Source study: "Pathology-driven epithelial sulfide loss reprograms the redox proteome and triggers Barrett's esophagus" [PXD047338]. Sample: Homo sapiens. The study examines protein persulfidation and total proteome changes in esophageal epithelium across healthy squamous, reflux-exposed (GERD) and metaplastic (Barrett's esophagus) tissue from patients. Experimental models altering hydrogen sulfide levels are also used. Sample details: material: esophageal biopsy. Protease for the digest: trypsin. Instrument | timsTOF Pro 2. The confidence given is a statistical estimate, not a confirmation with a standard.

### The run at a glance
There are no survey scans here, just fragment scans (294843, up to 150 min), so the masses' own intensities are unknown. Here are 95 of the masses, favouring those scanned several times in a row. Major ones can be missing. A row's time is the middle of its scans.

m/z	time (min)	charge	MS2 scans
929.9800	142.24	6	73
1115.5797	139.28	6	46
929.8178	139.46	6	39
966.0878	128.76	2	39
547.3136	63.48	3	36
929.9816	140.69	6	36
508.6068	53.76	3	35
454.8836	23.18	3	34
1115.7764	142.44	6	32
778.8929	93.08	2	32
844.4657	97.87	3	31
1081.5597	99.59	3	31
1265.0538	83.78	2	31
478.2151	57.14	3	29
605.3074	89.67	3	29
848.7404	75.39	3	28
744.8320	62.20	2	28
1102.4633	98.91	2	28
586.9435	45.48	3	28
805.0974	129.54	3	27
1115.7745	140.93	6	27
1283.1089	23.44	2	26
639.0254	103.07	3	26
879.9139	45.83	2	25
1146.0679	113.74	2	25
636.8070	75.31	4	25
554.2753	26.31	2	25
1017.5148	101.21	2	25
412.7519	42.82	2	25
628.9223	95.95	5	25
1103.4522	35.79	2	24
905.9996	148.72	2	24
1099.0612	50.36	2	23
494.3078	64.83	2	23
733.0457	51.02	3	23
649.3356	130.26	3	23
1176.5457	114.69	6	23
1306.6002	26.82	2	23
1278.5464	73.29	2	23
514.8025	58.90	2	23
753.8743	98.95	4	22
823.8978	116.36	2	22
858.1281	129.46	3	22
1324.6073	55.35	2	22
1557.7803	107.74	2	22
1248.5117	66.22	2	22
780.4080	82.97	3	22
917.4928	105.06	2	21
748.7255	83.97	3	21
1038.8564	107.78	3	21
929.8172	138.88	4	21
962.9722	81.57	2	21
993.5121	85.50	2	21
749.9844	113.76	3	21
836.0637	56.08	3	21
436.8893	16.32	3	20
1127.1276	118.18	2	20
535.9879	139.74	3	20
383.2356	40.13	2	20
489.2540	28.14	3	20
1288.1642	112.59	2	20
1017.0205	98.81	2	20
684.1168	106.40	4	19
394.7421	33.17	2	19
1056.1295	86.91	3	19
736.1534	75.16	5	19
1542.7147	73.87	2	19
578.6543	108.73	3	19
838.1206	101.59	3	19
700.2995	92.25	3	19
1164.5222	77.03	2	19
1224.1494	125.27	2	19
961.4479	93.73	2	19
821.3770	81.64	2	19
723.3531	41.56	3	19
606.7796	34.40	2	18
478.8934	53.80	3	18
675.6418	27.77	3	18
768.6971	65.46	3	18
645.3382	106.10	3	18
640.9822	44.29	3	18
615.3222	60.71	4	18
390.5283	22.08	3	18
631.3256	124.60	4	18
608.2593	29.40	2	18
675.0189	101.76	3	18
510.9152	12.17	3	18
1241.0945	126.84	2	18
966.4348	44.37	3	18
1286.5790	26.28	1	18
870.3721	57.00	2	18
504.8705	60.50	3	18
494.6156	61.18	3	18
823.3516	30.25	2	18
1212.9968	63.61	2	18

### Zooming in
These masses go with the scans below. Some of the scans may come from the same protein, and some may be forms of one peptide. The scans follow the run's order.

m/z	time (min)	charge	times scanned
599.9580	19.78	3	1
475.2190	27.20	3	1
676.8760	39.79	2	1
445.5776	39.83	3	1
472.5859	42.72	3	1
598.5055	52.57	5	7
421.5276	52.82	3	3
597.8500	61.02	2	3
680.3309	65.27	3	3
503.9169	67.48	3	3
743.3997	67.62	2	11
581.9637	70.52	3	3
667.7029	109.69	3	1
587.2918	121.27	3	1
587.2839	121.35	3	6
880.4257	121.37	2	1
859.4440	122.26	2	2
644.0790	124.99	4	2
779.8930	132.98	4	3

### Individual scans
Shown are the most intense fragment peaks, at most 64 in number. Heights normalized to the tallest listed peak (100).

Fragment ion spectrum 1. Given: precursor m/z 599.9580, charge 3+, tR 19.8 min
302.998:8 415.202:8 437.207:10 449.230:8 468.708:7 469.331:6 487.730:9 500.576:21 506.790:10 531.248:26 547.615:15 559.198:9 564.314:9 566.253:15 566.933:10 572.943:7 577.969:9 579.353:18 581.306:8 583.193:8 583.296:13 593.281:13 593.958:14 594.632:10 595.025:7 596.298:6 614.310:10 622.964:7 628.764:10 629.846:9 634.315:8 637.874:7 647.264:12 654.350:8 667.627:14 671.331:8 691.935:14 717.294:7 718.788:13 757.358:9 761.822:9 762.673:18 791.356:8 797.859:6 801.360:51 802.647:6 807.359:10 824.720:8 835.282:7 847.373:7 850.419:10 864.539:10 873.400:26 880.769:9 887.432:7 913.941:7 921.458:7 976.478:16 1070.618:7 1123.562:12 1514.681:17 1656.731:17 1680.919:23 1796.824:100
Ion assignments: y5+ 531.248, y9+ 873.400, y9++ 437.207, y10++ 487.730, y15+ 1514.681, y16++ 801.360, y17+++ 566.933, b13++ 634.315, precursor-H2O+++ 593.958
Assignment: VPSEGPKETPSSAN[Deamidated]GPSR
Certainty: 0.40
Alternatives: none found
Source protein: BAG family molecular chaperone regulator 3 (BAG3, O95817), if the peptide is right

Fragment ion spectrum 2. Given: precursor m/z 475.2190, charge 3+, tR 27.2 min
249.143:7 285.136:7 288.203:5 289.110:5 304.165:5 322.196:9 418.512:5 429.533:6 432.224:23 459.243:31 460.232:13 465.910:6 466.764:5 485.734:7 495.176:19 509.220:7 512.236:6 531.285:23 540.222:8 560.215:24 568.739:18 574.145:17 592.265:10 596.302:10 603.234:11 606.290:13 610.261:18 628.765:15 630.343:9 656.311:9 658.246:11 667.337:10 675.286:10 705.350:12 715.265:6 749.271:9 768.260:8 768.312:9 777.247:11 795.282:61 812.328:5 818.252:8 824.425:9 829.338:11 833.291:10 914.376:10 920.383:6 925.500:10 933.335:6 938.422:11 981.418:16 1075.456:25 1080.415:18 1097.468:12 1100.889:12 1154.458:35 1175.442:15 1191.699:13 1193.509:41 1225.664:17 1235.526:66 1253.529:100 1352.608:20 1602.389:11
Ion assignments: y3+ 459.243, y4+ 596.302, y9+ 1154.458, y10+ 1253.529, y10+++ 418.512, y11+ 1352.608, y8-NH3+ 1080.415, y8-H2O++ 540.222, y9-H2O++ 568.739, y10-H2O+ 1235.526
Assignment: AVVGDAQYHHFR + an aluminium ion in place of three protons (+23.958 Da) (site open)
Certainty: 0.90
Alternatives: none found
Source protein: Galectin-7 (LGALS7, P47929)

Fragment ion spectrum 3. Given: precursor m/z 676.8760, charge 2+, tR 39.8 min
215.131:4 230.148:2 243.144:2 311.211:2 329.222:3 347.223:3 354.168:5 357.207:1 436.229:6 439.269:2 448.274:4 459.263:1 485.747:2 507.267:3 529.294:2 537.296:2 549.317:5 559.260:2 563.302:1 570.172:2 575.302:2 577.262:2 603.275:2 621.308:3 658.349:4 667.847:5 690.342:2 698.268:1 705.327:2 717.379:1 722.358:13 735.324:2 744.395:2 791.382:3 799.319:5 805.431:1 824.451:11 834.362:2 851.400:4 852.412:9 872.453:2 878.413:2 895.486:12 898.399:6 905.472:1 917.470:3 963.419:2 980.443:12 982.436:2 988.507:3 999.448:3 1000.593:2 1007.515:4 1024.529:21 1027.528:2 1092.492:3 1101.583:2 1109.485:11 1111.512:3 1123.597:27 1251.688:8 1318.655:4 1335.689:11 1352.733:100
Ion assignments: y3+ 347.223, y4+ 448.274, y5+ 549.317, y7+ 824.451, y8+ 895.486, y9+ 1024.529, y10+ 1123.597, y11+ 1251.688, b2+ 230.148, b3+ 329.222, b5+ 529.294, b8+ 905.472, y9-NH3+ 1007.515, b3-H2O+ 311.211, b6-H2O+ 658.349, b9-H2O+ 988.507, b10-H2O+ 1101.583, precursor+ 1352.733
Assignment: TKVEAFQTTISK
Certainty: 0.99
Alternatives: none found
Source protein: Proteasome activator complex subunit 2 (PSME2, Q9UL46)
Probable co-eluting peptide: ELEEETNAFNR/2 at m/z 676.31, with y3+ 436.229, y4+ 507.267, y5+ 621.308, y6+ 722.358, y7+ 851.400, y8+ 980.443, y9+ 1109.485

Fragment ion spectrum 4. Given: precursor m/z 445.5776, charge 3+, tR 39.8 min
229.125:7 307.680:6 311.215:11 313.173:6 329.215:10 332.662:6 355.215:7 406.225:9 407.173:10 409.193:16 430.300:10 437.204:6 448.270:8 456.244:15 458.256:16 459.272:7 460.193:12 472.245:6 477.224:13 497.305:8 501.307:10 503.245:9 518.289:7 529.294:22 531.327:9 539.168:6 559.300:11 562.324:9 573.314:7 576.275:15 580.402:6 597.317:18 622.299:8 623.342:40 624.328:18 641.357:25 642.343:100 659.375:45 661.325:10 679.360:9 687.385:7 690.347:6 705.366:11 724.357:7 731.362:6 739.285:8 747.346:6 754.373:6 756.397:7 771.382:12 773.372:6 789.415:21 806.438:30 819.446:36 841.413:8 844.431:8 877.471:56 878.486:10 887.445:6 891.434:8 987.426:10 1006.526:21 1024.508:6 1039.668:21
Ion assignments: y4+ 448.270, y6+ 659.375, y7+ 806.438, y8+ 877.471, y9+ 1006.526, b3+ 329.215, b4+ 458.256, b5+ 529.294, b8+ 887.445, y6-H2O+ 641.357, y6-NH3+ 642.343, y7-NH3+ 789.415
Assignment: TKVEAFQT[Dehydrated]TISK
Certainty: 0.35
Alternatives: none found
Source protein: Proteasome activator complex subunit 2 (PSME2, Q9UL46), if the peptide is right

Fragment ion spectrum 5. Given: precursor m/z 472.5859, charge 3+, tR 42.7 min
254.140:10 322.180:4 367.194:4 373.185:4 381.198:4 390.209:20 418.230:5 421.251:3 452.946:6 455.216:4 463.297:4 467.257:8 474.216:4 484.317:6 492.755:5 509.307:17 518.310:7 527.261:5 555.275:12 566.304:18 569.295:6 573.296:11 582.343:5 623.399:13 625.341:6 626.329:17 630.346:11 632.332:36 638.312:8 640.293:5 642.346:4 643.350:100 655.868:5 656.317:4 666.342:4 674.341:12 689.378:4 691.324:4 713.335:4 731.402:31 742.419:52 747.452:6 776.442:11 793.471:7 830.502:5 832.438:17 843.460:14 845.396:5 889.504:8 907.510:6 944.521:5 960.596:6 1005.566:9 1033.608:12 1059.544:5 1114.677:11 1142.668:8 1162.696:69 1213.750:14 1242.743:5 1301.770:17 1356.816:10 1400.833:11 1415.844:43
Ion assignments: y3+ 390.209, y6+ 643.350, y6++ 322.180, y7+ 742.419, y8+ 843.460, y9+ 944.521, y10+ 1059.544, b5+ 573.296, b6+ 674.341, y3-NH3+ 373.185, y5-NH3+ 569.295, y6-H2O+ 625.341, y6-NH3+ 626.329, y12-NH3++ 642.346, b4-NH3+ 455.216, b5-H2O+ 555.275, b6-H2O+ 656.317
Assignment: DIKDTTVGT[Dehydrated]LSQR
Certainty: 0.85
Alternatives: none found
Source protein: 26S proteasome non-ATPase regulatory subunit 7 (PSMD7, P51665)

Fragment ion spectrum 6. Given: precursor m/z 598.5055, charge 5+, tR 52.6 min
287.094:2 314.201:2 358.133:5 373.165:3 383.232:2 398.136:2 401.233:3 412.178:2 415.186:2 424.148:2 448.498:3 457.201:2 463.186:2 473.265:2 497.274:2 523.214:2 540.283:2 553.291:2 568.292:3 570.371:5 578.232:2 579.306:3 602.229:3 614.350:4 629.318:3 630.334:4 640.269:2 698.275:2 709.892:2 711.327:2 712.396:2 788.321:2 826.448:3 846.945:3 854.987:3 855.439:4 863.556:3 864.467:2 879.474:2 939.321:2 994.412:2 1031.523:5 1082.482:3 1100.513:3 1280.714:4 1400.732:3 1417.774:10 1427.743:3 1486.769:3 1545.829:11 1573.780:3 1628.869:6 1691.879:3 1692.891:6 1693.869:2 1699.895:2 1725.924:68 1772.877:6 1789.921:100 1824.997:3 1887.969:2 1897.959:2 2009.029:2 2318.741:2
Ion assignments: y5+ 570.371, y11+ 1280.714, y12+ 1417.774, y12+++ 473.265, y13+ 1545.829, y14++ 846.945, y15+ 1789.921, y16+++ 630.334, b6+ 614.350, b11+ 1100.513, y14-CH4SO+ 1628.869, y15-CH4SO+ 1725.924, y15-NH3+ 1772.877, y16-CH4SO+ 1824.997, b4-H2O+ 383.232, b5-H2O+ 497.274, internal GDNA 358.133
Assignment: SLLSNVEGDNAVPM[Oxidation]QHNNRPTQPLKGR
Certainty: 0.90
Alternatives: none found
Source protein: Carbonic anhydrase 1 (CA1, P00915)

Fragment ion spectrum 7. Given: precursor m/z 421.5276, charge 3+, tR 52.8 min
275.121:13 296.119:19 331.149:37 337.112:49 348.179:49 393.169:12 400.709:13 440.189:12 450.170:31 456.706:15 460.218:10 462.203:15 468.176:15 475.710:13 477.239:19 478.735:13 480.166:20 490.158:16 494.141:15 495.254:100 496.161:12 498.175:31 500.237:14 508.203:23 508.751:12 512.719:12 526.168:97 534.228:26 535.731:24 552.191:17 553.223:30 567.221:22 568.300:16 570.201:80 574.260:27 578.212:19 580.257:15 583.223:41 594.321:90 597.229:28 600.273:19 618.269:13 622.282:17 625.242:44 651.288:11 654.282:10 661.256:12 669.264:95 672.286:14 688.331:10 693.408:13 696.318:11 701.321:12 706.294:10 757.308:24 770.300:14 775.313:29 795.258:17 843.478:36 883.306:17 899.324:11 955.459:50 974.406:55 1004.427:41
Ion assignments: no assignments
Assignment: none found

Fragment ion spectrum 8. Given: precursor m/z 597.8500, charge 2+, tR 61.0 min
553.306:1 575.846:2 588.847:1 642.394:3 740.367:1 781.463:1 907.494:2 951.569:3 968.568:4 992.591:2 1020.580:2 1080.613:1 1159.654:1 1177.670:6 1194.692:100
Ion assignments: y6+ 642.394, b5+ 553.306, b9+ 907.494, b10+ 1020.580, y7-NH3+ 781.463, y9-NH3+ 951.569, y10-NH3+ 1080.613, a10+ 992.591, precursor-H2O++ 588.847, precursor+ 1194.692
Assignment: PEGIRPGTVLR
Certainty: 0.90
Alternatives: none found
Source protein: Galectin-7 (LGALS7, P47929)

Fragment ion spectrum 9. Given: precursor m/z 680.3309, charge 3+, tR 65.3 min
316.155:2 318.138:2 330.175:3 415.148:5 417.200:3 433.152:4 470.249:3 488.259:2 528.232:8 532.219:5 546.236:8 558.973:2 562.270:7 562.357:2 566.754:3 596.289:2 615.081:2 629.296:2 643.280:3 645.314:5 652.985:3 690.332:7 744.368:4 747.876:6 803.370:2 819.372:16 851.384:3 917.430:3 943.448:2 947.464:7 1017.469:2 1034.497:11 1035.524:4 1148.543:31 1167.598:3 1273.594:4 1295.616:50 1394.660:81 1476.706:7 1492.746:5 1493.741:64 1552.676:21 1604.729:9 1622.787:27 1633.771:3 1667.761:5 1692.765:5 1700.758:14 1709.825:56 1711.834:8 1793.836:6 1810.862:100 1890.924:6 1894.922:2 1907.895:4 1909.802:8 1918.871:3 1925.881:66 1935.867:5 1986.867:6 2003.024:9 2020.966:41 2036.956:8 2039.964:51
Ion assignments: y5+ 562.270, y6+ 690.332, y7+ 819.372, y8+ 947.464, y9+ 1034.497, y10+ 1148.543, y11+ 1295.616, y12+ 1394.660, y13+ 1493.741, y14+ 1622.787, y15+ 1709.825, y16+ 1810.862, y17+ 1925.881, b4+ 417.200, b5+ 546.236, b6+ 645.314, b7+ 744.368, y9-NH3+ 1017.469, y13-NH3+ 1476.706, y15-NH3+ 1692.765, y16-NH3+ 1793.836, y17-H2O+ 1907.895, b5-H2O+ 528.232, b15-NH3+ 1604.729, internal NSK 330.175, internal DTSE 433.152
Assignment: LDTSEVVFNSKEQGSWGR
Certainty: 0.99
Alternatives: none found
Source protein: Galectin-7 (LGALS7, P47929)

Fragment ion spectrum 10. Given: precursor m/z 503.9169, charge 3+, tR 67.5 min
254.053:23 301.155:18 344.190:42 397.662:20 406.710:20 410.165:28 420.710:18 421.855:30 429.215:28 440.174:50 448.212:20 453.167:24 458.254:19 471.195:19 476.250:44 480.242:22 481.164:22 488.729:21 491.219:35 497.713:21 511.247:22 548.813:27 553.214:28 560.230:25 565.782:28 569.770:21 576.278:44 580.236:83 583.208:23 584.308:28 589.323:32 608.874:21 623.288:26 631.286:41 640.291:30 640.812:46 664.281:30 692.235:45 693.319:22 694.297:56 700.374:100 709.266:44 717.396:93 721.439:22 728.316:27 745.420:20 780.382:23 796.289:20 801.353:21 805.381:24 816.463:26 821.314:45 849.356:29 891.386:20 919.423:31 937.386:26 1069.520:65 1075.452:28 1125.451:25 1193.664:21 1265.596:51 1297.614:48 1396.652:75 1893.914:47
Ion assignments: y4+ 476.250, y5+ 589.323, y6+ 717.396, y7+ 816.463, y12+ 1297.614, y13+ 1396.652, b7+ 694.297, y3-NH3+ 344.190, y6-NH3+ 700.374, y11-NH3++ 576.278, y12-H2O++ 640.291
Assignment: LVEVGGDVQLDSVR plus an aluminium ion in place of three protons (+23.958 Da), site not determined
Certainty: 0.40
Alternatives: none found
Source protein: Galectin-7 (LGALS7, P47929), if the peptide is right

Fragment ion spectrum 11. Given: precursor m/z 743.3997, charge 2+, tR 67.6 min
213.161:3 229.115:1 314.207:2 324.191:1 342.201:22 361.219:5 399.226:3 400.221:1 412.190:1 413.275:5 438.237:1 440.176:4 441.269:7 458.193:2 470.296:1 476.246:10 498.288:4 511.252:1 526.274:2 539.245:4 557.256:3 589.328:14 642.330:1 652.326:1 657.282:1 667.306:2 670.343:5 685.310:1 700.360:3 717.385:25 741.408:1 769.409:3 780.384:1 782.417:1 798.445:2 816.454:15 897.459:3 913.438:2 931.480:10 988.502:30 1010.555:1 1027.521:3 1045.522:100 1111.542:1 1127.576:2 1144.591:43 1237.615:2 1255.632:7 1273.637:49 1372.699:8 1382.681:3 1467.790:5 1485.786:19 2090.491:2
Ion assignments: y3+ 361.219, y4+ 476.246, y5+ 589.328, y6+ 717.385, y7+ 816.454, y8+ 931.480, y9+ 988.502, y10+ 1045.522, y11+ 1144.591, y12+ 1273.637, y13+ 1372.699, b2+ 213.161, b3+ 342.201, b4+ 441.269, b5+ 498.288, b7+ 670.343, b8+ 769.409, b9+ 897.459, b10+ 1010.555, y6-NH3+ 700.360, y7-H2O+ 798.445, y7-NH3++ 400.221, y10-H2O+ 1027.521, y11-NH3+ 1127.576, y12-H2O+ 1255.632, b3-H2O+ 324.191, b7-H2O+ 652.326, a3+ 314.207, a4+ 413.275, a5+ 470.296, a8+ 741.408, precursor+ 1485.786, internal VE 229.115
Assignment: LVEVGGDVQLDSVR
Certainty: 0.99
Alternatives: none found
Source protein: Galectin-7 (LGALS7, P47929)

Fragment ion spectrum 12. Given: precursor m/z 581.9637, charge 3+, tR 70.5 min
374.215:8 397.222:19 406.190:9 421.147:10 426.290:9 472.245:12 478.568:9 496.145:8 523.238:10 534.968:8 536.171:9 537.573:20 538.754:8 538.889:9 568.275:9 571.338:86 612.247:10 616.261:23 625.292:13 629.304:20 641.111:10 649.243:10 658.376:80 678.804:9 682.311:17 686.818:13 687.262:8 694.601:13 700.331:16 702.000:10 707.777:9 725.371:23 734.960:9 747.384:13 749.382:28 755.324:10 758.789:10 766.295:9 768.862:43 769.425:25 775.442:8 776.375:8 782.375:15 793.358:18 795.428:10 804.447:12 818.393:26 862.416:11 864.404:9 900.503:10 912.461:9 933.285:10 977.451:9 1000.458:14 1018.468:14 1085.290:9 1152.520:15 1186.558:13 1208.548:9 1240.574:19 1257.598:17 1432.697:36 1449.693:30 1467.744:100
Ion assignments: y5+ 571.338, y6+ 658.376, y11+ 1186.558, y12+ 1257.598, y12++ 629.304, y14+ 1467.744, y12-NH3+ 1240.574, y14-H2O++ 725.371
Assignment: LYPIAN[Deamidated]GNNQSPVDIK
Certainty: 0.40
Alternatives: LYPIANGN[Deamidated]NQSPVDIK, 0.10; LYPIANGNN[Deamidated]QSPVDIK, 0.10
The fragments leave the site open.
Source protein: Carbonic anhydrase 1 (CA1, P00915), if the peptide is right

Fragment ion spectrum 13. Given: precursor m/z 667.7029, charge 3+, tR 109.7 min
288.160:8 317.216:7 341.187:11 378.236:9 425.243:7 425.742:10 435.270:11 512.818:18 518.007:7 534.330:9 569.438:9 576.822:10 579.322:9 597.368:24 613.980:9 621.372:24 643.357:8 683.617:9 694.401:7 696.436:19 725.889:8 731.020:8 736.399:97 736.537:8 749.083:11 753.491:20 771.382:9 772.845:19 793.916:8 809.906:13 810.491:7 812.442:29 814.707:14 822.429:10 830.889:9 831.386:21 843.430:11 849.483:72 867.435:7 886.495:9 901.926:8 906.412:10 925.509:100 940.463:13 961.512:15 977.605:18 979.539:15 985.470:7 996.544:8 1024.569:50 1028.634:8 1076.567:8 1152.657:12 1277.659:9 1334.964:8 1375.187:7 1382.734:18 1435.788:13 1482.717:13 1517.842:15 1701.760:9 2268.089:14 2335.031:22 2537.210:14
Ion assignments: y3+ 435.270, y4+ 534.330, y5+ 621.372, y6+ 736.399, y7+ 849.483, y7++ 425.243, b5+ 597.368, b6+ 696.436, b8+ 810.491, b9+ 925.509, b10+ 1024.569, b11+ 1152.657, b11++ 576.822, b14-NH3++ 725.889
Assignment: VRLVEVGGDVQLDSVRIF
Certainty: 0.99
Alternatives: none found
Source protein: Galectin-7 (LGALS7, P47929)

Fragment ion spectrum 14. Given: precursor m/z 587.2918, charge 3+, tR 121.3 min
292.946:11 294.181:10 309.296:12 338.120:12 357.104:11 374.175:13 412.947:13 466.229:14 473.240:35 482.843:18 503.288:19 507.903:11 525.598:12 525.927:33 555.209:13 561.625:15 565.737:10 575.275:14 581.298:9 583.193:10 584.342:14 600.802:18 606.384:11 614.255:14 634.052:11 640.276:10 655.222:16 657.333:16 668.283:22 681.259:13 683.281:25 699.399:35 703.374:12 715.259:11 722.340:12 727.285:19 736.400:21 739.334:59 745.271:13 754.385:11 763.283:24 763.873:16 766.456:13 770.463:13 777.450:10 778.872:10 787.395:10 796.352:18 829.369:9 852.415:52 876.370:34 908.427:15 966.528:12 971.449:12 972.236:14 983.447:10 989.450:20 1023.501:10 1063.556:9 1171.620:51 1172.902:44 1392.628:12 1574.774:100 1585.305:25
Ion assignments: y2+ 294.181, y4+ 466.229, y7+ 763.283, y8+ 876.370, y9+ 989.450, y14+ 1574.774, y7-H2O+ 745.271, y9-H2O+ 971.449, b13-NH3+ 1392.628, internal PFEV 473.240
Assignment: GQPFEVLIIASDDGFK with an aluminium ion in place of three protons (+23.958 Da); the site is not settled
Certainty: 0.40
Alternatives: none found
Source protein: Galectin-7 (LGALS7, P47929), if the peptide is right

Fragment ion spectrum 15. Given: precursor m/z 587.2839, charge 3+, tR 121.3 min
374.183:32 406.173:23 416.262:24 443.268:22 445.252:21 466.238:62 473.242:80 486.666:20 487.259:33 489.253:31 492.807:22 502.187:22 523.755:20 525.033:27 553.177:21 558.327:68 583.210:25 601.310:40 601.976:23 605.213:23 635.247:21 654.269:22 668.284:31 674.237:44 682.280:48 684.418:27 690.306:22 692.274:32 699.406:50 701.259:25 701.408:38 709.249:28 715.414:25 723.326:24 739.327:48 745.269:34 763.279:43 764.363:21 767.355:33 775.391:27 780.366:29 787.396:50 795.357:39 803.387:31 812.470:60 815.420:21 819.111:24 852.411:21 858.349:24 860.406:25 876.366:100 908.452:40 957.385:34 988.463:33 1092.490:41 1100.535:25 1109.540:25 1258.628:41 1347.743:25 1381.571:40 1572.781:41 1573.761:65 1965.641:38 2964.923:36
Ion assignments: y4+ 466.238, y6+ 668.284, y7+ 739.327, y8+ 852.411, b5+ 583.210, b6+ 682.280, b7+ 795.357, b8+ 908.452
Assignment: GQPFEVLIIASDDGFK and an aluminium ion in place of three protons (+23.958 Da), position not fixed by the fragments
Certainty: 0.40
Alternatives: none found
Source protein: Galectin-7 (LGALS7, P47929), if the peptide is right

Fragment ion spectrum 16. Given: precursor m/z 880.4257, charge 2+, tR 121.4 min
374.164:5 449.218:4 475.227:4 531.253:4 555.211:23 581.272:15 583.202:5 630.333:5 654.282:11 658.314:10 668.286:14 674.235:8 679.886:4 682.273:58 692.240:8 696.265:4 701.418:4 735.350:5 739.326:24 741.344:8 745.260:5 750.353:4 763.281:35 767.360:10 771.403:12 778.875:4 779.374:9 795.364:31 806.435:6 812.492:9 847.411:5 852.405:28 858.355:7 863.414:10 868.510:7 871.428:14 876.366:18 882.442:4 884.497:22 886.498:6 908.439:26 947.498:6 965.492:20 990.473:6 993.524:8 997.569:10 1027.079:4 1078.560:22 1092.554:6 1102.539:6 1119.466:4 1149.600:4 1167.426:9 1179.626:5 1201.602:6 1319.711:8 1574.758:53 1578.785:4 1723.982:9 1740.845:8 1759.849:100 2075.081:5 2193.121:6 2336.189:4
Ion assignments: y6+ 668.286, y7+ 739.326, y8+ 852.405, y9+ 965.492, y10+ 1078.560, y14+ 1574.758, b5+ 583.202, b6+ 682.273, b7+ 795.364, b8+ 908.439, b10+ 1092.554, y9-H2O+ 947.498, y14-H2O++ 778.875, y14-NH3++ 779.374, a5+ 555.211, a6+ 654.282, a7+ 767.360, precursor-H2O++ 871.428
Assignment: GQPFEVLIIASDDGFK with an aluminium ion in place of three protons (+23.958 Da) (unlocalised)
Certainty: 0.40
Alternatives: none found
Source protein: Galectin-7 (LGALS7, P47929), if the peptide is right

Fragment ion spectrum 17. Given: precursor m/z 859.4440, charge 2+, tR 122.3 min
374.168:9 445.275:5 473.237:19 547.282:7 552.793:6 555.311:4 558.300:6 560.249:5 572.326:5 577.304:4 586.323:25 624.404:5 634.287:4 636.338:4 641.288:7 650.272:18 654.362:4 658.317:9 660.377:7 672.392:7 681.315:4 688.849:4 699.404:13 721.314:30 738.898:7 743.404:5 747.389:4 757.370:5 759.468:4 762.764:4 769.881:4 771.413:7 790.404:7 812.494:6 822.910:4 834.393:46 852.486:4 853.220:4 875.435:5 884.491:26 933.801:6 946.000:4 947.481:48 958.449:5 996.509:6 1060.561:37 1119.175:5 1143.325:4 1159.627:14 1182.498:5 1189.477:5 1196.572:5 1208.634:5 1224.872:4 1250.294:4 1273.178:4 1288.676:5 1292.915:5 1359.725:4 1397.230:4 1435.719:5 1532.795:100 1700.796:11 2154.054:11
Ion assignments: y6+ 650.272, y7+ 721.314, y8+ 834.393, y9+ 947.481, y10+ 1060.561, y11+ 1159.627, y12+ 1288.676, y13+ 1435.719, y14+ 1532.795, b6+ 658.317, b7+ 771.413, b8+ 884.491, y12-NH3++ 636.338, b6-NH3+ 641.288, a7+ 743.404, internal PFE 374.168, internal PFEV 473.237, internal PFEVL 586.323, internal PFEVLI 699.404
Assignment: GQPFEVLIIASD[Dehydrated]DGFK
Certainty: 0.30
Alternatives: GQPFEVLIIASDD[Dehydrated]GFK, 0.30; GQPFEVLIIAS[Dehydrated]DDGFK, 0.25
The fragments leave the site open.
Source protein: Galectin-7 (LGALS7, P47929)

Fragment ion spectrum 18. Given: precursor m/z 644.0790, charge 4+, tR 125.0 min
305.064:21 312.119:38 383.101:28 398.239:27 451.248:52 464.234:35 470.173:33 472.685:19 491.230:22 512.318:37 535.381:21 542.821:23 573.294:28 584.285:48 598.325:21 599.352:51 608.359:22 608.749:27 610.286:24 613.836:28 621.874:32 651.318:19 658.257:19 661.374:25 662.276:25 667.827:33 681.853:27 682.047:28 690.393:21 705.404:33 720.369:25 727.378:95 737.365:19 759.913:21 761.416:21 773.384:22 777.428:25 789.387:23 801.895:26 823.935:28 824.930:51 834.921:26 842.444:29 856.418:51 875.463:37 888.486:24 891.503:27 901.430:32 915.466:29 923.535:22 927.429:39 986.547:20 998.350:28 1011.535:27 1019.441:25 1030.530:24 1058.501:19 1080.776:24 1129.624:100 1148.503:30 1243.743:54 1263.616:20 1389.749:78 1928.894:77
Ion assignments: y4+ 598.325, y5+ 727.378, y6+ 856.418, y7++ 464.234, b9+ 1129.624, b11+ 1389.749, b13++ 823.935, y13-H2O++ 834.921, b15-NH3++ 915.466
Assignment: KQVEVFRQNLFQEAEEFLYR
Certainty: 0.90
Alternatives: none found
Source protein: Proteasome activator complex subunit 2 (PSME2, Q9UL46)

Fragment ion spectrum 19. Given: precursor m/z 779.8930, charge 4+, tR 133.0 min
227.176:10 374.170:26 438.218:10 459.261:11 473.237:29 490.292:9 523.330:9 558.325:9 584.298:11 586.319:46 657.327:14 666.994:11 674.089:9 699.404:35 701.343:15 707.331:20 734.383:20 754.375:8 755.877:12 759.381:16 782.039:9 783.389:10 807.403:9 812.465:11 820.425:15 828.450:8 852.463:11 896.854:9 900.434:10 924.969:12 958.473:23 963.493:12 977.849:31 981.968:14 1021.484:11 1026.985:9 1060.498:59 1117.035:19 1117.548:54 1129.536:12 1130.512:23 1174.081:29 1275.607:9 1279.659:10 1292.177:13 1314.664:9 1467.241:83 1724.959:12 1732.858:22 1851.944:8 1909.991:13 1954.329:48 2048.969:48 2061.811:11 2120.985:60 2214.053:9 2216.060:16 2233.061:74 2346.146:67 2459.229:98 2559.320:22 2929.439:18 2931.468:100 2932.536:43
Ion assignments: y5+ 759.381, y7+ 958.473, y9+ 1130.512, y18+ 2048.969, y19++ 1060.498, y19+++ 707.331, y20+ 2233.061, y20++ 1117.035, y21+ 2346.146, y22+ 2459.229, y22+++ 820.425, y23++ 1279.659, y26+ 2931.468, y26+++ 977.849, y13-NH3++ 755.877, y20-NH3+ 2216.060, b7-NH3+ 754.375, internal LI 227.176, internal PFE 374.170, internal PFEV 473.237, internal PFEVL 586.319, internal PFEVLI 699.404
Assignment: GQPFEVLIIASDDGFKAVVGDAQYHHFR
Certainty: 0.90
Alternatives: none found
Source protein: Galectin-7 (LGALS7, P47929)

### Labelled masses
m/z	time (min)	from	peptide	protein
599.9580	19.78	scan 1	VPSEGPKETPSSAN[Deamidated]GPSR (only a guess)	BAG3, if the peptide is right
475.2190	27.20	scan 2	AVVGDAQYHHFR, carrying an aluminium ion in place of three protons (+23.958 Da) at an undetermined site	LGALS7
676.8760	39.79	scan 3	TKVEAFQTTISK	PSME2
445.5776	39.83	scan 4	TKVEAFQT[Dehydrated]TISK (only a guess)	PSME2, if the peptide is right
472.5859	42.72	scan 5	DIKDTTVGT[Dehydrated]LSQR	PSMD7
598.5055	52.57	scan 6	SLLSNVEGDNAVPM[Oxidation]QHNNRPTQPLKGR	CA1
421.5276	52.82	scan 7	unknown	-
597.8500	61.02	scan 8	PEGIRPGTVLR	LGALS7
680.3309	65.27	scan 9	LDTSEVVFNSKEQGSWGR	LGALS7
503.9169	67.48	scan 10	LVEVGGDVQLDSVR and an aluminium ion in place of three protons (+23.958 Da), position not fixed by the fragments (only a guess)	LGALS7, if the peptide is right
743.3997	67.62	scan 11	LVEVGGDVQLDSVR	LGALS7
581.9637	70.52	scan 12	LYPIAN[Deamidated]GNNQSPVDIK (only a guess)	CA1, if the peptide is right
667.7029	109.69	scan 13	VRLVEVGGDVQLDSVRIF	LGALS7
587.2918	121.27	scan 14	GQPFEVLIIASDDGFK + an aluminium ion in place of three protons (+23.958 Da) (site open) (only a guess)	LGALS7, if the peptide is right
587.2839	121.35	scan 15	GQPFEVLIIASDDGFK and an aluminium ion in place of three protons (+23.958 Da), position not fixed by the fragments (only a guess)	LGALS7, if the peptide is right
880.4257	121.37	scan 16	GQPFEVLIIASDDGFK and an aluminium ion in place of three protons (+23.958 Da), position not fixed by the fragments (only a guess)	LGALS7, if the peptide is right
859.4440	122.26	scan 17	GQPFEVLIIASD[Dehydrated]DGFK (site uncertain)	LGALS7
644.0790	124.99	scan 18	KQVEVFRQNLFQEAEEFLYR	PSME2
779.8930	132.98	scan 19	GQPFEVLIIASDDGFKAVVGDAQYHHFR	LGALS7

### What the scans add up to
- Scans 2, 8, 9, 11, 13, 17 and 19: 7 peptides of Galectin-7 (LGALS7, P47929). These scans cover residues 11-21, 55-72, 84-111 and 119-136 of its 136 residues. Scans 10, 14, 15 and 16 may belong here too.
- Scans 3 and 18: 2 peptides of Proteasome activator complex subunit 2 (PSME2, Q9UL46). These scans cover residues 15-34 and 155-166 of its 239 residues. Scan 4 may belong here too.